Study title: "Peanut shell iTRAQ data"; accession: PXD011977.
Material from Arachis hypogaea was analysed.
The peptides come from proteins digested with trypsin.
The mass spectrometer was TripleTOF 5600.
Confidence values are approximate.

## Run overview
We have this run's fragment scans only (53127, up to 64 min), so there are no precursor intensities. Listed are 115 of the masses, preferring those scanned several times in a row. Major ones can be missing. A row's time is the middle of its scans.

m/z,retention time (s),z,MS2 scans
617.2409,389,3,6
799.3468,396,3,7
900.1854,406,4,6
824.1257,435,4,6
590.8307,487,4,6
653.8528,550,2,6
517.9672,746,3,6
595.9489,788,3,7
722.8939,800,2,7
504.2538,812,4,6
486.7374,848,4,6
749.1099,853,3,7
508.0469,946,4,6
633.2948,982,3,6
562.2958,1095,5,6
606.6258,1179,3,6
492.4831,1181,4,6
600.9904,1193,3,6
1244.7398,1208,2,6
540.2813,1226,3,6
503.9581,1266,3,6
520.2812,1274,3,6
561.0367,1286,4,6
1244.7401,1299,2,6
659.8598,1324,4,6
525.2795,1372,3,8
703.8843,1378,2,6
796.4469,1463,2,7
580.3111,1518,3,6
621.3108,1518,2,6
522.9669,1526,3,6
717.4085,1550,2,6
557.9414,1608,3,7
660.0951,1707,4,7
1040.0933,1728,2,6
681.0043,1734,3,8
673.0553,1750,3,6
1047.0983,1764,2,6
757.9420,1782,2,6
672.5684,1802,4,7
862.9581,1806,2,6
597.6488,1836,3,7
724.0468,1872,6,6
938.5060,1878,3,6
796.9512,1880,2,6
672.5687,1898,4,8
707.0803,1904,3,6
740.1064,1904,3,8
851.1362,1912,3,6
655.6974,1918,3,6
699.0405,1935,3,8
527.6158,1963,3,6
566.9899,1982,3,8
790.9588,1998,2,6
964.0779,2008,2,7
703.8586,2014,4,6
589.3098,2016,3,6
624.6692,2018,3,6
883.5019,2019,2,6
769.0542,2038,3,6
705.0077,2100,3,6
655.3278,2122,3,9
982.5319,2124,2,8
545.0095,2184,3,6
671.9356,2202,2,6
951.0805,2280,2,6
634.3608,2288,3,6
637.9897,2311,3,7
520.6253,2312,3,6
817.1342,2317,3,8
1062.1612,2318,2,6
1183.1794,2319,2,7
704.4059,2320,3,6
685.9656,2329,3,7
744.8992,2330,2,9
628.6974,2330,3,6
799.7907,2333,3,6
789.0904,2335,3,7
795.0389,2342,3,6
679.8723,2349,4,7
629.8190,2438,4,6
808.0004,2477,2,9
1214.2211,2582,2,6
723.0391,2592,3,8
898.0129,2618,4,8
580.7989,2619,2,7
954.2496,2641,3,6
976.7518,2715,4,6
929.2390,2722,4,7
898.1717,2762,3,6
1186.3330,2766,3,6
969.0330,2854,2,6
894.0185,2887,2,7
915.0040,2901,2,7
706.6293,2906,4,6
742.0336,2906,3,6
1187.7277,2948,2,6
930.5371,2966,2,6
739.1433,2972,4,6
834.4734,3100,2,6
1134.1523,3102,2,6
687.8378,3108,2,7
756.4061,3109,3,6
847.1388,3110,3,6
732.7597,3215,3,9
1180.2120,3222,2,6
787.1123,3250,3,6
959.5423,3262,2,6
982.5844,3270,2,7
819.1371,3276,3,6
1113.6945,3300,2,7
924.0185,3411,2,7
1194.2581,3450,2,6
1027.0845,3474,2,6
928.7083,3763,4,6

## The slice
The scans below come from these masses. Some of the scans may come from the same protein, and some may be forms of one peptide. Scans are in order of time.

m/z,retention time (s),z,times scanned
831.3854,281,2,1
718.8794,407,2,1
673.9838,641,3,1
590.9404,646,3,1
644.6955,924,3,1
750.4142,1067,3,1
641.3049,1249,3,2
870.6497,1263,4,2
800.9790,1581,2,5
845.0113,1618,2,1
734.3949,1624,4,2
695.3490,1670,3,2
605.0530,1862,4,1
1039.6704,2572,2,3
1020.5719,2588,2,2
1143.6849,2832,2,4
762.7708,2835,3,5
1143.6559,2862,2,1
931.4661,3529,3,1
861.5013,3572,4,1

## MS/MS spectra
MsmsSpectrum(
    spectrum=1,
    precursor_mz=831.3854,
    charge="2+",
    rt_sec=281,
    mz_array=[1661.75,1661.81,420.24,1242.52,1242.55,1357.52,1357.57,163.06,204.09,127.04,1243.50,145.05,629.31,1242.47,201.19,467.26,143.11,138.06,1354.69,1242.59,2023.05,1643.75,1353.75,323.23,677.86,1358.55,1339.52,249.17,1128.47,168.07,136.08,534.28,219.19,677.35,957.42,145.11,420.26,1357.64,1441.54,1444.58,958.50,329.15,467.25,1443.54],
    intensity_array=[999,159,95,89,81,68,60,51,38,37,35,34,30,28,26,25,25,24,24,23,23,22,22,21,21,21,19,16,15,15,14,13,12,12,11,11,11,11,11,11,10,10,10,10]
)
ID: (+304.21)-N(+0.98)GGGGGGYGGGGYGGGR
Match probability: 60%
From: RRM domain-containing protein (Ahy_B03g068103, A0A445A903), if the peptide is right
Assigned peaks: 329.15 y4-NH3 | 420.24 b1 | 534.28 b3 | 1128.47 y14 | 1242.52 y16 | 1661.75 precursor

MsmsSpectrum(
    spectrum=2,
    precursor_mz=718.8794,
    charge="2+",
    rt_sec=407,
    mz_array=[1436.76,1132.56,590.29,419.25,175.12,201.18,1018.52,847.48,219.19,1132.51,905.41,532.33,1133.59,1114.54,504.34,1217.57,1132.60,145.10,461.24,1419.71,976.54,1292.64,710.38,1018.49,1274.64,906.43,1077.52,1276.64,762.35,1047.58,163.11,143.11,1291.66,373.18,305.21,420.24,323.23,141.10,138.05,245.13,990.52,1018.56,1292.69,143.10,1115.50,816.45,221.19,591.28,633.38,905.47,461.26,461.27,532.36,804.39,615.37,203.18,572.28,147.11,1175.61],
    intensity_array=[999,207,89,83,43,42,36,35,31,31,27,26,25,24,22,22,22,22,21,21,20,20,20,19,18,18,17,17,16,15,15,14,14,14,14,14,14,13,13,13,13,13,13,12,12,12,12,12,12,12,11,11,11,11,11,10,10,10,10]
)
ID: (+304.21)-NITVN(+0.98)EAQSR
Match probability: 98%
From: RRM domain-containing protein (Ahy_B03g068103, A0A445A903)
Assigned peaks: 175.12 y1 | 245.13 y2-NH3 | 305.21 cleaved tag | 373.18 y3-NH3 | 419.25 b1 | 461.24 y4 | 504.34 a2 | 532.33 b2 | 572.28 y5-H2O | 590.29 y5 | 615.37 b3-H2O | 633.38 b3 | 710.38 precursor-NH3 2+ | 804.39 y7 | 847.48 b5 | 976.54 b6 | 1018.52 y9 | 1047.58 b7 | 1175.61 b8 | 1436.76 precursor

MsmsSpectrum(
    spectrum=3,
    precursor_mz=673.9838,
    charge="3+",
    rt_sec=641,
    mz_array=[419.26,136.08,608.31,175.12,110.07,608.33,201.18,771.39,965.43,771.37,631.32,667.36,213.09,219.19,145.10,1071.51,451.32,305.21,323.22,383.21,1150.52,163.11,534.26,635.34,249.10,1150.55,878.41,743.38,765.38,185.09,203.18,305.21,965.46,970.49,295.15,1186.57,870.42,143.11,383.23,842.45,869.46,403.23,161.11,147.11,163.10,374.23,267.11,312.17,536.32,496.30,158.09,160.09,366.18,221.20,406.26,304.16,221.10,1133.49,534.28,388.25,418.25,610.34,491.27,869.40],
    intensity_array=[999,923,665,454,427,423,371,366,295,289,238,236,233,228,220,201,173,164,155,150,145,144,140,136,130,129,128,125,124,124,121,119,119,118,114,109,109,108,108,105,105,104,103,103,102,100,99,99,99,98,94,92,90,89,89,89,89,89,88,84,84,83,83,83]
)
ID: (+304.21)-TSDYVGQSNETMVER
Match probability: 99%
From: RRM domain-containing protein (Ahy_A08g040332, A0A445BZL7)
Assigned peaks: 136.08 imm Y | 158.09 y1-NH3 | 175.12 y1 | 304.16 y2 | 305.21 cleaved tag | 403.23 y3 | 406.26 b1 | 534.28 y4 | 608.31 b3 | 771.39 b4 | 878.41 y7 | 965.43 y8 | 1133.49 y10-NH3 | 1150.52 y10

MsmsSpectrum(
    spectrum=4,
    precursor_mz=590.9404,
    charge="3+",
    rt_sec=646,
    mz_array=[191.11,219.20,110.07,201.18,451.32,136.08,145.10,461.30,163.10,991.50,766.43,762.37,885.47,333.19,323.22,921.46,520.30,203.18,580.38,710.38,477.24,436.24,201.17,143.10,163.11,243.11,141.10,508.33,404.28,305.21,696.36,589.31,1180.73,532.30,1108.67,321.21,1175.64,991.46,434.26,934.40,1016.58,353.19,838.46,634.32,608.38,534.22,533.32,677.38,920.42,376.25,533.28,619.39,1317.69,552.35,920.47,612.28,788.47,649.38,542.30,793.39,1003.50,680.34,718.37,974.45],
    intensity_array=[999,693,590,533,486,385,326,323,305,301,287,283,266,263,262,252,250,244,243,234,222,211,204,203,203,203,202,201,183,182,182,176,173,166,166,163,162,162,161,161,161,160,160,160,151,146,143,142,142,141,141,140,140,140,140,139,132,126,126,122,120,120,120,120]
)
ID: unidentified

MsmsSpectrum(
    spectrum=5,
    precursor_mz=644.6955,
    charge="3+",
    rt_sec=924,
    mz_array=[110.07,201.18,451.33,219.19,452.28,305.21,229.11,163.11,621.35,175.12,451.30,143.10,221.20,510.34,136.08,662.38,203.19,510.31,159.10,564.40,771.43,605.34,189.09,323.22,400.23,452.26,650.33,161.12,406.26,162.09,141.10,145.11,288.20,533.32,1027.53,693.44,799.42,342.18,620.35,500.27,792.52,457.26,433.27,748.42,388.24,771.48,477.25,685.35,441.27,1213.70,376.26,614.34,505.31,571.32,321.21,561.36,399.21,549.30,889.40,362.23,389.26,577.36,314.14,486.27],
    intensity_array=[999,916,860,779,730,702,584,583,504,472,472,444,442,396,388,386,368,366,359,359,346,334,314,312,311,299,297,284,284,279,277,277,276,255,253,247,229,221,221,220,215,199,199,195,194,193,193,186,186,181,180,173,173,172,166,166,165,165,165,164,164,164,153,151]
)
ID: (+304.21)-TAQGHPMLVELK(+304.21)
Match probability: 99%
From: U6 snRNA-associated Sm-like protein LSm4 (LSM4, A0A445E8Q6)
Assigned peaks: 110.07 imm H | 305.21 cleaved tag | 388.24 y4-NH3 2+ | 400.23 b5 2+ | 406.26 b1 | 451.33 y1 | 510.31 y6-NH3 2+ | 564.40 y2 | 577.36 a3 | 620.35 b9 2+ | 662.38 b4 | 693.44 y3 | 792.52 y4 | 799.42 b5 | 1027.53 b7

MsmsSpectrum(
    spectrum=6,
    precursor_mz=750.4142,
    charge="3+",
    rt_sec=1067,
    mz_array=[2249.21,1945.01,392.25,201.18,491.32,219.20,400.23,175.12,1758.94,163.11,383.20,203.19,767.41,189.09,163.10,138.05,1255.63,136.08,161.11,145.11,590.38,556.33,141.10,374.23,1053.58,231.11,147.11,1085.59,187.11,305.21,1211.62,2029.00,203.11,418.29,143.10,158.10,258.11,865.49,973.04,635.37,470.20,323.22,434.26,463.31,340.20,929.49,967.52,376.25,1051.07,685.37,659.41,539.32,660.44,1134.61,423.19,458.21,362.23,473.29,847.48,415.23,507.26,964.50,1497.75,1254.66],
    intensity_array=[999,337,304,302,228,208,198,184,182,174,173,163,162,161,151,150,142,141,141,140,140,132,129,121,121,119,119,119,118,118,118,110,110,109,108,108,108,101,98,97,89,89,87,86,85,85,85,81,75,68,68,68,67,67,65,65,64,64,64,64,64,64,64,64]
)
ID: (+304.21)-SVVSTSIGETSLVERPQR
Match probability: 99%
From: RRM domain-containing protein (Ahy_A08g040332, A0A445BZL7)
Assigned peaks: 175.12 y1 | 305.21 cleaved tag | 383.20 y3-NH3 | 392.25 b1 | 400.23 y3 | 463.31 a2 | 491.32 b2 | 556.33 y4 | 590.38 b3 | 659.41 b4-H2O | 685.37 y5 | 767.41 y6-NH3 | 847.48 b6-H2O | 865.49 b6 | 929.49 y17 2+ | 967.52 y8-NH3 | 1085.59 y9 | 1254.66 y11-NH3 | 1758.94 y16

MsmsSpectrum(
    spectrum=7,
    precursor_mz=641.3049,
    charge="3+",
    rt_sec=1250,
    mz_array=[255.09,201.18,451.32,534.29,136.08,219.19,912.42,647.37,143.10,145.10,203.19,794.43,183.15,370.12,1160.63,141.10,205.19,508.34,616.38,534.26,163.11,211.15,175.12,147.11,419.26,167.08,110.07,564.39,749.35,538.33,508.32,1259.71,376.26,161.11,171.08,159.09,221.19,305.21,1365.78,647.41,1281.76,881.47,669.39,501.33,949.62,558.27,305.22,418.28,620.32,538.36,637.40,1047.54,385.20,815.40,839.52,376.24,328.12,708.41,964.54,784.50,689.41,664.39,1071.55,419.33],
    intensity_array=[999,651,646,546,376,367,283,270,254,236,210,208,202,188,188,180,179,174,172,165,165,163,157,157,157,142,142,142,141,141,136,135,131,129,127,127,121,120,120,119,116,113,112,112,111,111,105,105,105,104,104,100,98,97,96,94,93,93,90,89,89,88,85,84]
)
ID: (+304.21)-LTYPC(+57.02)APGAEYYGR
Match probability: 55%
From: Glycoside hydrolase family 19 catalytic domain-containing protein (Ahy_A04g017256, A0A445DAI9), if the peptide is right
Assigned peaks: 136.08 imm Y | 175.12 y1 | 501.33 b2-H2O | 558.27 y4 | 664.39 b3-H2O | 912.42 y8

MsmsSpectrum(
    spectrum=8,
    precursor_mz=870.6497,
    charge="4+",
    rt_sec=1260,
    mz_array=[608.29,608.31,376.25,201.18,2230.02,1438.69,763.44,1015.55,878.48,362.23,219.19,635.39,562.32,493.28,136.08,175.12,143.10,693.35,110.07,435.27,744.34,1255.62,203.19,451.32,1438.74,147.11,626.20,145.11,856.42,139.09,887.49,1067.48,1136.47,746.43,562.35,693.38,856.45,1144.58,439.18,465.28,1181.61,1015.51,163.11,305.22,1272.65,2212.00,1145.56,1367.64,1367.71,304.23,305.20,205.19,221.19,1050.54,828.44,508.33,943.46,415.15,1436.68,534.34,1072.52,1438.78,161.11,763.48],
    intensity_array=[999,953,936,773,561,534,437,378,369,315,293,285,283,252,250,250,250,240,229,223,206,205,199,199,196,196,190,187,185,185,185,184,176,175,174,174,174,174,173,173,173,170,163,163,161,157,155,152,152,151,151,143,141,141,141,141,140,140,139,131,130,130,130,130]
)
ID: (+304.21)-GMDPSDDNNPPEDNYQNQEHDQSLFLR
Match probability: 99%
From: RRM domain-containing protein (Ahy_A08g040332, A0A445BZL7)
Assigned peaks: 110.07 imm H | 136.08 imm Y | 175.12 y1 | 362.23 b1 | 435.27 y3 | 439.18 internal-PPED | 465.28 a2 | 493.28 b2 | 608.29 b3 | 635.39 y5 | 746.43 y6-NH3 | 763.44 y6 | 878.48 y7 | 1015.55 y8 | 1136.47 b8 | 1144.58 y9 | 1255.62 y10-NH3 | 1272.65 y10 | 2212.00 y18-H2O | 2230.02 y18

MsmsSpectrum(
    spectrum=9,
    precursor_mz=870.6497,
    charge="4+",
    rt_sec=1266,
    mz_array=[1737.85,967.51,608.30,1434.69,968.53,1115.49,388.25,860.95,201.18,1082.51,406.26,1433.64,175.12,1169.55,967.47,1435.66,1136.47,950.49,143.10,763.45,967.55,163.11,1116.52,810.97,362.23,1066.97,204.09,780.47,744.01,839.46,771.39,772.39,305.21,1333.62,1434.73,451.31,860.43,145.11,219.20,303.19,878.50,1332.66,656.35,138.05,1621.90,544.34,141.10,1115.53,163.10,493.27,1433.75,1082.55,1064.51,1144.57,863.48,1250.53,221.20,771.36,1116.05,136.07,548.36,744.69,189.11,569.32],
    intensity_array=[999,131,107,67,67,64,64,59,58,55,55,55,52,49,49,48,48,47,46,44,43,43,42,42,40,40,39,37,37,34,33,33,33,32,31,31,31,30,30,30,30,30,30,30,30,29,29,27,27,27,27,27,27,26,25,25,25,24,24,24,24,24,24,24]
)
Same precursor as scan 8 and at about the same time. Recurring here: scan 8's b1, b2, b3, b8, y1, y6 and y9.
ID: (+304.21)-GMDPSDDNNPPEDNYQNQEHDQSLFLR
Match probability: 90%
From: RRM domain-containing protein (Ahy_A08g040332, A0A445BZL7)
Assigned peaks: 136.07 imm Y | 175.12 y1 | 305.21 cleaved tag | 362.23 b1 | 493.27 b2 | 548.36 y4 | 608.30 b3 | 744.01 y18 3+ | 763.45 y6 | 1066.97 y17 2+ | 1115.49 y18 2+ | 1136.47 b8 | 1144.57 y9 | 1250.53 b9

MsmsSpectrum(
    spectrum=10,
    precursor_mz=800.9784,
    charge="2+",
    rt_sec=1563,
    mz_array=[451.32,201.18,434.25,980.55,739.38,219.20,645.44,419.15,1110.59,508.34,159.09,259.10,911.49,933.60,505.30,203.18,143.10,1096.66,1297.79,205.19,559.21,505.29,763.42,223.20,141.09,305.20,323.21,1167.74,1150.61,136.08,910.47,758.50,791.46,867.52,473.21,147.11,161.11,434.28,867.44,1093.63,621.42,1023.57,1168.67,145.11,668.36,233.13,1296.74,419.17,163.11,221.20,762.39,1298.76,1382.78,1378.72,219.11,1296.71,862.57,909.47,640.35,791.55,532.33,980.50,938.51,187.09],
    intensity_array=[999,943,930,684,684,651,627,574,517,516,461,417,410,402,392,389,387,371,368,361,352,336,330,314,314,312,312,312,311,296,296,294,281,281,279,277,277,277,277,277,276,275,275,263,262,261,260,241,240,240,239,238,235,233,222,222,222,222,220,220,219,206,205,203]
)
ID: (+304.21)-EAYAAGLLGK(+304.21)
Match probability: 99%
From: NADH dehydrogenase [ubiquinone] flavoprotein 1, mitochondrial (DS421_19g659390, A0A6B9VDM5)
Assigned peaks: 136.08 imm Y | 434.25 b1 | 451.32 y1 | 505.29 b2 | 508.34 y2 | 621.42 y3 | 640.35 a3 | 668.36 b3 | 739.38 b4 | 862.57 y6 | 867.44 b6 | 933.60 y7 | 980.55 b7 | 1093.63 b8 | 1096.66 y8

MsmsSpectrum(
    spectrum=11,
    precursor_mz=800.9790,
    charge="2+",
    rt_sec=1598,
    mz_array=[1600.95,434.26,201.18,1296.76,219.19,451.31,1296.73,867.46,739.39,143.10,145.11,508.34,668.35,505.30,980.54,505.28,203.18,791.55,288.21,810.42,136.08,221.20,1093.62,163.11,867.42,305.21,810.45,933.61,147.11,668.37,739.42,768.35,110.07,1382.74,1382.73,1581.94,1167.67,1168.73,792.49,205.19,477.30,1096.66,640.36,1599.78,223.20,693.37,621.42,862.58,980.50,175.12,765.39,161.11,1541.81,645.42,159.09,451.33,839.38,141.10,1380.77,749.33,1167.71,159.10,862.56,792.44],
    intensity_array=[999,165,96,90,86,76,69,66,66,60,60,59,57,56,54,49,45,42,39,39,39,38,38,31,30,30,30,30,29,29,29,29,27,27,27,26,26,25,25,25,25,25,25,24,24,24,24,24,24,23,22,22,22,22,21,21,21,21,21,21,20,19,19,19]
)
Same precursor as scan 10. Shared peaks include that scan's b7, b8, y1, y2, y3, y6, y7 and y8.
ID: (+304.21)-EAYAAGLLGK(+304.21)
Match probability: 99%
From: NADH dehydrogenase [ubiquinone] flavoprotein 1, mitochondrial (DS421_19g659390, A0A6B9VDM5)
Assigned peaks: 136.08 imm Y | 434.26 b1 | 451.31 y1 | 477.30 a2 | 505.30 b2 | 508.34 y2 | 621.42 y3 | 640.36 a3 | 668.35 b3 | 739.39 b4 | 810.42 b5 | 862.56 y6 | 867.46 b6 | 933.61 y7 | 980.54 b7 | 1093.62 b8 | 1096.66 y8 | 1167.71 y9 | 1600.95 precursor

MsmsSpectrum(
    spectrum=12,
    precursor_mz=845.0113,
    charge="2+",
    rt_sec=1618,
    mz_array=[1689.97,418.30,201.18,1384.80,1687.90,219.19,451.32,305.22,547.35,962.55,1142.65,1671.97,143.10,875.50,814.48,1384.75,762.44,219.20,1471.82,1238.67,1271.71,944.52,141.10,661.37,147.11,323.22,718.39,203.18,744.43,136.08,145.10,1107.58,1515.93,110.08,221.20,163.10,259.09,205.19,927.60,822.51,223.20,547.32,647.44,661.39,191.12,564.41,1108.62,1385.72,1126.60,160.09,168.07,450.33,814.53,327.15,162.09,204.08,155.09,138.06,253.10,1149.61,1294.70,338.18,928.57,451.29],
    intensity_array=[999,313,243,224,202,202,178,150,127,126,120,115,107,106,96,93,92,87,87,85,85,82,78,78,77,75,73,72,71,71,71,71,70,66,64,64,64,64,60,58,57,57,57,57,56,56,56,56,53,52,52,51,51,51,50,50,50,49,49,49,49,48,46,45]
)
ID: (+304.21)-LENTISYIK(+304.21)
Match probability: 99%
From: V-type proton ATPase subunit D (Ahy_B01g053509, A0A445AS19)
Assigned peaks: 136.08 imm Y | 418.30 b1 | 451.32 y1 | 547.35 b2 | 564.41 y2 | 661.39 b3 | 744.43 b4-H2O | 762.44 b4 | 875.50 b5 | 944.52 b6-H2O | 962.55 b6 | 1107.58 b7-H2O | 1142.65 y7 | 1238.67 b8 | 1271.71 y8

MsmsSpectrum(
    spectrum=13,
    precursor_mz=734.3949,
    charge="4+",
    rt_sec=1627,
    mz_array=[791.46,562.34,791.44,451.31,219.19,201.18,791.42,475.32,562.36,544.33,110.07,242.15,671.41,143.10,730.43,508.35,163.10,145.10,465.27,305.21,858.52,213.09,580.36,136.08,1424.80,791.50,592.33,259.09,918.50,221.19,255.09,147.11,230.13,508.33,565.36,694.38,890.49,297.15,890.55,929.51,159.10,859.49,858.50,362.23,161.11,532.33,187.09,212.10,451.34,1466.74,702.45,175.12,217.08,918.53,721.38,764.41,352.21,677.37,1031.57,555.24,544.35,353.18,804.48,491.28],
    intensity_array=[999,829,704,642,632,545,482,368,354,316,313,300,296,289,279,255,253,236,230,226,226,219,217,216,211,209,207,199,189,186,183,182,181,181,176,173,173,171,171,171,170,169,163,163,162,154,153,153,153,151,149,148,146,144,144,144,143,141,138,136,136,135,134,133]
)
ID: (+304.21)-GLSPAQATMGSEQIQLQVPNEK(+304.21)
Match probability: 90%
From: K Homology domain-containing protein (Ahy_A05g024797, A0A445D6N7)
Assigned peaks: 297.15 internal-PAQ | 305.21 cleaved tag | 362.23 b1 | 451.31 y1 | 475.32 b2 | 562.34 b3 | 580.36 y2 | 677.37 y3-NH3 | 730.43 b5 | 791.46 y4 | 858.50 b6

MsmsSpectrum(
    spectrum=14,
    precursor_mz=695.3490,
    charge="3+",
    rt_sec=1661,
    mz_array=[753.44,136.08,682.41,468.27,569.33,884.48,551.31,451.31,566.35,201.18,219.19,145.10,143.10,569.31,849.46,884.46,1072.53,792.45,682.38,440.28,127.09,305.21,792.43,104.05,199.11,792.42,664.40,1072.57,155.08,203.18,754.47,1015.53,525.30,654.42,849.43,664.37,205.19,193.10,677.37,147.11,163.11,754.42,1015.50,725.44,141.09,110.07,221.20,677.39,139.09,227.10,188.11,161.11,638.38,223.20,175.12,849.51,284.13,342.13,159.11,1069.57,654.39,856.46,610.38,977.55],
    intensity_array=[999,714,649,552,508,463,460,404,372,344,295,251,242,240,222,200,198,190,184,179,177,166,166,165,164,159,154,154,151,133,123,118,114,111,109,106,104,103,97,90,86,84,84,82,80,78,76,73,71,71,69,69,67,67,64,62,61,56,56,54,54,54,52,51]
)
ID: (+304.21)-YTIAMMGYGPEDK(+304.21)
Match probability: 99%
From: lactoylglutathione lyase (Ahy_A03g014445, A0A445DY22)
Assigned peaks: 104.05 imm M | 127.09 internal-GP-CO | 136.08 imm Y | 155.08 internal-GP | 227.10 internal-PE | 305.21 cleaved tag | 342.13 internal-PED | 440.28 a1 | 451.31 y1 | 468.27 b1 | 551.31 b2-H2O | 566.35 y2 | 569.33 b2 | 654.42 a3 | 664.40 b3-H2O | 677.37 y3-H2O | 682.41 b3 | 753.44 b4 | 792.43 y4 | 849.46 y5 | 884.48 b5 | 1015.53 b6 | 1072.53 b7

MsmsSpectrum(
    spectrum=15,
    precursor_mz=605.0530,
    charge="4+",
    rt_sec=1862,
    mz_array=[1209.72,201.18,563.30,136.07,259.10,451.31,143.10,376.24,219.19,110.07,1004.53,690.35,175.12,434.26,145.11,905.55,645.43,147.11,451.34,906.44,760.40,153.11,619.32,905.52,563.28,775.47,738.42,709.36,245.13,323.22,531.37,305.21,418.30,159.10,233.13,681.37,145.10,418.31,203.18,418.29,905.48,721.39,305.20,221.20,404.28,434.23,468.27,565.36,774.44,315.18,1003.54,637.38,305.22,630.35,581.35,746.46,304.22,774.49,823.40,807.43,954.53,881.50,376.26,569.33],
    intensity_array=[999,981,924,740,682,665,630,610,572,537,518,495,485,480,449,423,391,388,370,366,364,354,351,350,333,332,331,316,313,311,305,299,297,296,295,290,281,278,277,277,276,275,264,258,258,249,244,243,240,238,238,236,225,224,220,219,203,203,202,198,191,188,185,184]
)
ID: unidentified

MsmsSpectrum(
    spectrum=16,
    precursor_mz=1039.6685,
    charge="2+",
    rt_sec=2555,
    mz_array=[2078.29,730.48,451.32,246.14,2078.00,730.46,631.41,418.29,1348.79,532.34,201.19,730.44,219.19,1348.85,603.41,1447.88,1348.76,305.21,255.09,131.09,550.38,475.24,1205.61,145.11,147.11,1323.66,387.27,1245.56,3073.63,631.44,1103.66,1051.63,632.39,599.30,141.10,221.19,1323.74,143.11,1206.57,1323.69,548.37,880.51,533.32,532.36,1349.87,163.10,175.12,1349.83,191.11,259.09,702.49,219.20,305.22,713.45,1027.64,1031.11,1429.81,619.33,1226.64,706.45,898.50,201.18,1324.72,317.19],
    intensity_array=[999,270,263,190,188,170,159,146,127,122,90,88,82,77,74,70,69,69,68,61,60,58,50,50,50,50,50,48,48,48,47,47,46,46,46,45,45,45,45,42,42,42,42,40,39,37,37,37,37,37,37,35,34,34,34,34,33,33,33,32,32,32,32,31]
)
ID: (+304.21)-LNVVPTVTMLGVVK(+304.21)
Match probability: 99%
From: V-type proton ATPase subunit D (Ahy_B01g053509, A0A445AS19)
Assigned peaks: 418.29 b1 | 451.32 y1 | 532.34 b2 | 550.38 y2 | 603.41 a3 | 631.41 b3 | 631.44 y3-H2O | 713.45 b4-NH3 | 730.48 b4 | 1027.64 b7 | 1051.63 y7 | 1348.79 y10 | 1429.81 b11 | 1447.88 y11

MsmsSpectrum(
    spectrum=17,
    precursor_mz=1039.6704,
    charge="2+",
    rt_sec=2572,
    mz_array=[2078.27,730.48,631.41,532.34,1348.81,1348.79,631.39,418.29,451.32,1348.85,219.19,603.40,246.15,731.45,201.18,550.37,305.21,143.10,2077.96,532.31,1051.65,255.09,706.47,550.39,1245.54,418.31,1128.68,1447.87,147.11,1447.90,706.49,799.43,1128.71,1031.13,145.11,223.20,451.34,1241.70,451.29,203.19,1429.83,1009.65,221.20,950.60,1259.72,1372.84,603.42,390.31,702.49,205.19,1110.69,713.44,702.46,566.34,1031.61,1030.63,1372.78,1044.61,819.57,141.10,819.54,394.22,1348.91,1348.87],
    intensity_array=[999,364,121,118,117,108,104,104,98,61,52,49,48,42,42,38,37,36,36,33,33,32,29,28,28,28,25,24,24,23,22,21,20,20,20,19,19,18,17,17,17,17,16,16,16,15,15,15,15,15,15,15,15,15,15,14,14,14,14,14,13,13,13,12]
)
Same precursor as scan 16 and at about the same time. Recurring here: scan 16's b3, b4, b11, y1, y2, y7, y10 and y11.
ID: (+304.21)-LNVVPTVTMLGVVK(+304.21)
Match probability: 99%
From: V-type proton ATPase subunit D (Ahy_B01g053509, A0A445AS19)
Assigned peaks: 390.31 a1 | 418.29 b1 | 451.32 y1 | 532.34 b2 | 550.39 y2 | 603.42 a3 | 631.41 b3 | 706.47 y4 | 713.44 b4-NH3 | 730.48 b4 | 819.57 y5 | 950.60 y6 | 1009.65 b7-H2O | 1030.63 precursor-H2O 2+ | 1031.13 precursor-NH3 2+ | 1051.65 y7 | 1110.69 b8-H2O | 1128.68 b8 | 1241.70 b9-H2O | 1259.72 b9 | 1348.81 y10 | 1372.84 b10 | 1429.83 b11 | 1447.90 y11

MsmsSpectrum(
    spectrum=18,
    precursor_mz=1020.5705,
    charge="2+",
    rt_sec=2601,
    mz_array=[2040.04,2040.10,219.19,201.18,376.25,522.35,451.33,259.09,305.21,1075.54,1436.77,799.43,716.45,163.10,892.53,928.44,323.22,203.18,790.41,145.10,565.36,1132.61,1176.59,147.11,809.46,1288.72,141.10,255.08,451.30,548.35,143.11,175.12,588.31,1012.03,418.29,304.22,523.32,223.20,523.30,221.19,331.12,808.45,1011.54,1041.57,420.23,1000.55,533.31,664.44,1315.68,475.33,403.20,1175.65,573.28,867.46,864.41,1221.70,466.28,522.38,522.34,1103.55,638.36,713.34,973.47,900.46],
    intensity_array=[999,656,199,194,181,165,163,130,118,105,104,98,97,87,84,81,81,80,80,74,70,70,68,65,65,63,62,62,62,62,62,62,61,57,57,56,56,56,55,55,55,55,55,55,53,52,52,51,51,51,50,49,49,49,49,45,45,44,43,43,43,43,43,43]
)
ID: (+304.21)-AFFEEFSQLDAK(+304.21)
Match probability: 90%
From: Aspartyl aminopeptidase (Ahy_B01g054211, A0A445ATI1)
Assigned peaks: 305.21 cleaved tag | 376.25 b1 | 451.33 y1 | 522.35 y2 | 523.32 b2 | 799.43 b4 | 1011.54 precursor-H2O 2+ | 1012.03 precursor-NH3 2+ | 1075.54 b6 | 2040.10 precursor

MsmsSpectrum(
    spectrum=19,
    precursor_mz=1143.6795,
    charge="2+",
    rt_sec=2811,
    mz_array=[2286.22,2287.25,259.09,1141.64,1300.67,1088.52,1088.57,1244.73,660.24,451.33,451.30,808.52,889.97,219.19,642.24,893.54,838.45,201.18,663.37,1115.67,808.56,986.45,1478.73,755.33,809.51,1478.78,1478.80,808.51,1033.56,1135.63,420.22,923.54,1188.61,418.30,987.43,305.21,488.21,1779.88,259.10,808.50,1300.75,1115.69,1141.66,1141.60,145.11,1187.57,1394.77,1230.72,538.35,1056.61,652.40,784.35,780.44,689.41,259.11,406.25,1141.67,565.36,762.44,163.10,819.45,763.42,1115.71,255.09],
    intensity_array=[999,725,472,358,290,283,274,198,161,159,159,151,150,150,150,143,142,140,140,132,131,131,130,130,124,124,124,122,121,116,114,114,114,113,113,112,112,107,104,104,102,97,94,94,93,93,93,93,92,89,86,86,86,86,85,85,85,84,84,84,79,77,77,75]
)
ID: (+304.21)-IFTNLYGLHDPFLK(+304.21)
Match probability: 90%
From: NADH dehydrogenase [ubiquinone] flavoprotein 1, mitochondrial (DS421_19g659390, A0A6B9VDM5)
Assigned peaks: 305.21 cleaved tag | 418.30 b1 | 451.33 y1 | 565.36 b2 | 762.44 b4-H2O | 763.42 b4-NH3 | 808.52 y4 | 893.54 b5 | 923.54 y5 | 1056.61 b6 | 1230.72 y8 | 1478.80 b10

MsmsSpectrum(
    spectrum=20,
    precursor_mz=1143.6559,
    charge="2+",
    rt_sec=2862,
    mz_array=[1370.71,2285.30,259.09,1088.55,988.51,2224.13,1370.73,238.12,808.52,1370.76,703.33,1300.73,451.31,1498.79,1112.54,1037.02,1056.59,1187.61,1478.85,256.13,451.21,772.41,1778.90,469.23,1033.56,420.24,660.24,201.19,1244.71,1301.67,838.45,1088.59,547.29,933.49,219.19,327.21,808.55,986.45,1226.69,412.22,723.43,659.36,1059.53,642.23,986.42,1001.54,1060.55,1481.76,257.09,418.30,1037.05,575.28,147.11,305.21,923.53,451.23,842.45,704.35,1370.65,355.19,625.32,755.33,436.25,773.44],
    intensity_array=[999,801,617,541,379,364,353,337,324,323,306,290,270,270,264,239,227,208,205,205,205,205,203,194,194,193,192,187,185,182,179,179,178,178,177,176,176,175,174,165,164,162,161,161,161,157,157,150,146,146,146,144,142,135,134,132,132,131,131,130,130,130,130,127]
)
Same precursor as scan 19. Recurring here: that scan's b1, b6, y4 and y5.
ID: (+304.21)-IFTNLYGLHDPFLK(+304.21)
Match probability: 90%
From: NADH dehydrogenase [ubiquinone] flavoprotein 1, mitochondrial (DS421_19g659390, A0A6B9VDM5)
Assigned peaks: 305.21 cleaved tag | 418.30 b1 | 451.31 y1 | 808.52 y4 | 923.53 y5 | 1056.59 b6 | 1226.69 b8

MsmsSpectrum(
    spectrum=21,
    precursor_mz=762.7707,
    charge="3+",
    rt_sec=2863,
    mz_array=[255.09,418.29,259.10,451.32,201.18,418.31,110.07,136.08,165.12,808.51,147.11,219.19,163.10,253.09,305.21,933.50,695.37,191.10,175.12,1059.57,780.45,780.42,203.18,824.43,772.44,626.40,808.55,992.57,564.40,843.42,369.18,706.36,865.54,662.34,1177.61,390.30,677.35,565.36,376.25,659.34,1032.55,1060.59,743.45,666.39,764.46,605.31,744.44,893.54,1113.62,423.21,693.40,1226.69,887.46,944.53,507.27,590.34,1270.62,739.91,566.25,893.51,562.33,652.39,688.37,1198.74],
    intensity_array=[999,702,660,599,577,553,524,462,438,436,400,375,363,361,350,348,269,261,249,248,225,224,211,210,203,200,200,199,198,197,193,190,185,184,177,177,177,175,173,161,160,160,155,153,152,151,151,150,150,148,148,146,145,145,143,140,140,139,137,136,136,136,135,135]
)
The same neutral mass as scan 20, at another charge and at about the same time. The peaks in common include that scan's b1, b8, y1 and y4.
ID: (+304.21)-IFTNLYGLHDPFLK(+304.21)
Match probability: 99%
From: NADH dehydrogenase [ubiquinone] flavoprotein 1, mitochondrial (DS421_19g659390, A0A6B9VDM5)
Assigned peaks: 110.07 imm H | 136.08 imm Y | 305.21 cleaved tag | 390.30 a1 | 418.29 b1 | 451.32 y1 | 564.40 y2 | 565.36 b2 | 666.39 b3 | 739.91 b10 2+ | 780.45 b4 | 808.51 y4 | 865.54 a5 | 893.54 b5 | 1060.59 y6 | 1113.62 b7 | 1226.69 b8

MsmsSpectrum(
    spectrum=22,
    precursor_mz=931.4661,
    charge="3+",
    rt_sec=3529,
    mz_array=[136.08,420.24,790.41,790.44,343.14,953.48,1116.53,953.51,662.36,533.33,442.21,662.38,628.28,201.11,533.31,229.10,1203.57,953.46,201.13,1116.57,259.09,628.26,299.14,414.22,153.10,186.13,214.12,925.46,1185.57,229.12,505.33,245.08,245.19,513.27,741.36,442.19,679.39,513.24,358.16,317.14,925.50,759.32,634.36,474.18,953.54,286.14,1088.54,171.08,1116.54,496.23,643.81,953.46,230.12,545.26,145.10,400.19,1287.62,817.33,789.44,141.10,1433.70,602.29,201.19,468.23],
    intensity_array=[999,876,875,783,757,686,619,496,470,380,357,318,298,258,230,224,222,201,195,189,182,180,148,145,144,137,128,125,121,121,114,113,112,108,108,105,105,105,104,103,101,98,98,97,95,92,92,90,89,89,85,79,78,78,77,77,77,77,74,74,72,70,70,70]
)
ID: (+304.21)-DIEQYYSTQIDEMPMNVADLI
Match probability: 90%
From: RNA helicase (Ahy_B04g070458, A0A444ZH12)
Assigned peaks: 136.08 imm Y | 245.19 y2 | 317.14 internal-STQ | 420.24 b1 | 442.21 internal-PMNV | 505.33 a2 | 513.24 internal-PMNVA | 533.33 b2 | 634.36 a3 | 662.36 b3 | 790.41 b4 | 953.48 b5 | 1088.54 a6 | 1116.54 b6 | 1185.57 b7-H2O | 1203.57 b7 | 1287.62 b8-NH3

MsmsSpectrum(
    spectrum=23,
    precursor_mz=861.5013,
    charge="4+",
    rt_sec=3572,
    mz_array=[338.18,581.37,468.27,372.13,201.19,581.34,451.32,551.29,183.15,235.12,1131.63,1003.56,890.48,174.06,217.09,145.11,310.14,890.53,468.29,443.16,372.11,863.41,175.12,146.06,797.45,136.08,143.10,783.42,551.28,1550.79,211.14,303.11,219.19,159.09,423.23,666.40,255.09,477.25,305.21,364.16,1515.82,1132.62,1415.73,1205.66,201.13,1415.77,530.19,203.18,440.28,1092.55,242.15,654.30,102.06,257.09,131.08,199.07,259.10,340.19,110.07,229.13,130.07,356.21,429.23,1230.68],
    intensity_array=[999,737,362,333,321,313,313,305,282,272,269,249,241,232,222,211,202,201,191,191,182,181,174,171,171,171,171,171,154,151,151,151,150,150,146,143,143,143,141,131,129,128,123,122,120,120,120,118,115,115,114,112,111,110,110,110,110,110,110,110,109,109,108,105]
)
ID: (+304.21)-YLPPDLQVVLISATLPHEILEMTNK(+304.21)
Match probability: 90%
From: RNA helicase (Ahy_B04g070458, A0A444ZH12)
Assigned peaks: 110.07 imm H | 136.08 imm Y | 305.21 cleaved tag | 364.16 internal-PHE | 440.28 a1 | 451.32 y1 | 468.27 b1 | 551.28 internal-PPDLQ | 581.37 b2 | 666.40 y3 | 797.45 y4 | 890.48 b5 | 1003.56 b6 | 1131.63 b7 | 1230.68 b8 | 1515.82 y10

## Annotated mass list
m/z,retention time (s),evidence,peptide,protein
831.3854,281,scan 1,(+304.21)-N(+0.98)GGGGGGYGGGGYGGGR (uncertain),"RRM domain-containing protein (A0A445A903), if the peptide is right"
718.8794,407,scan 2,(+304.21)-NITVN(+0.98)EAQSR,RRM domain-containing protein (A0A445A903)
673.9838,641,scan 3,(+304.21)-TSDYVGQSNETMVER,RRM domain-containing protein (A0A445BZL7)
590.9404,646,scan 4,unknown,-
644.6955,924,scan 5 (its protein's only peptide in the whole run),(+304.21)-TAQGHPMLVELK(+304.21),LSM4 (rests on one peptide)
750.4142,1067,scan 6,(+304.21)-SVVSTSIGETSLVERPQR,RRM domain-containing protein (A0A445BZL7)
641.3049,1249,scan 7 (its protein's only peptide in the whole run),(+304.21)-LTYPC(+57.02)APGAEYYGR (uncertain),"Glycoside hydrolase family 19 catalytic domain-containing protein (A0A445DAI9), if the peptide is right (rests on one peptide)"
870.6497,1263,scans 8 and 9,(+304.21)-GMDPSDDNNPPEDNYQNQEHDQSLFLR,RRM domain-containing protein (A0A445BZL7)
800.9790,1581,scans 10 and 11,(+304.21)-EAYAAGLLGK(+304.21),"NADH dehydrogenase [ubiquinone] flavoprotein 1, mitochondrial (A0A6B9VDM5)"
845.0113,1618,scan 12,(+304.21)-LENTISYIK(+304.21),V-type proton ATPase subunit D (A0A445AS19)
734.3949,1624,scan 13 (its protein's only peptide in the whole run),(+304.21)-GLSPAQATMGSEQIQLQVPNEK(+304.21),K Homology domain-containing protein (A0A445D6N7) (rests on one peptide)
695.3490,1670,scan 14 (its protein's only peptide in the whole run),(+304.21)-YTIAMMGYGPEDK(+304.21),lactoylglutathione lyase (A0A445DY22) (rests on one peptide)
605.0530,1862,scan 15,unknown,-
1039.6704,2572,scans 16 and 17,(+304.21)-LNVVPTVTMLGVVK(+304.21),V-type proton ATPase subunit D (A0A445AS19)
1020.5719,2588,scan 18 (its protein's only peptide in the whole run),(+304.21)-AFFEEFSQLDAK(+304.21),Aspartyl aminopeptidase (A0A445ATI1) (rests on one peptide)
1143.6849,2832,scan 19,(+304.21)-IFTNLYGLHDPFLK(+304.21),"NADH dehydrogenase [ubiquinone] flavoprotein 1, mitochondrial (A0A6B9VDM5)"
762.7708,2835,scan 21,(+304.21)-IFTNLYGLHDPFLK(+304.21),"NADH dehydrogenase [ubiquinone] flavoprotein 1, mitochondrial (A0A6B9VDM5)"
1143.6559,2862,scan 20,(+304.21)-IFTNLYGLHDPFLK(+304.21),"NADH dehydrogenase [ubiquinone] flavoprotein 1, mitochondrial (A0A6B9VDM5)"
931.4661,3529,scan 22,(+304.21)-DIEQYYSTQIDEMPMNVADLI,RNA helicase (A0A444ZH12)
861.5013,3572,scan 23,(+304.21)-YLPPDLQVVLISATLPHEILEMTNK(+304.21),RNA helicase (A0A444ZH12)

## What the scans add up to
- Scans 3, 6, 8 and 9: 3 peptides of RRM domain-containing protein (Ahy_A08g040332, A0A445BZL7). These scans cover residues 235-252 and 293-334 of its 669 residues.
- Scans 10, 11, 19, 20 and 21: 2 peptides of NADH dehydrogenase [ubiquinone] flavoprotein 1, mitochondrial (DS421_19g659390, A0A6B9VDM5). These scans cover residues 61-74 and 195-204 of its 483 residues.
- Scans 12, 16 and 17: 2 peptides of V-type proton ATPase subunit D (Ahy_B01g053509, A0A445AS19). These scans cover residues 148-161 and 323-331 of its 402 residues.
- Scans 22 and 23: 2 peptides of RNA helicase (Ahy_B04g070458, A0A444ZH12). These scans cover residues 202-226 and 388-408 of its 408 residues.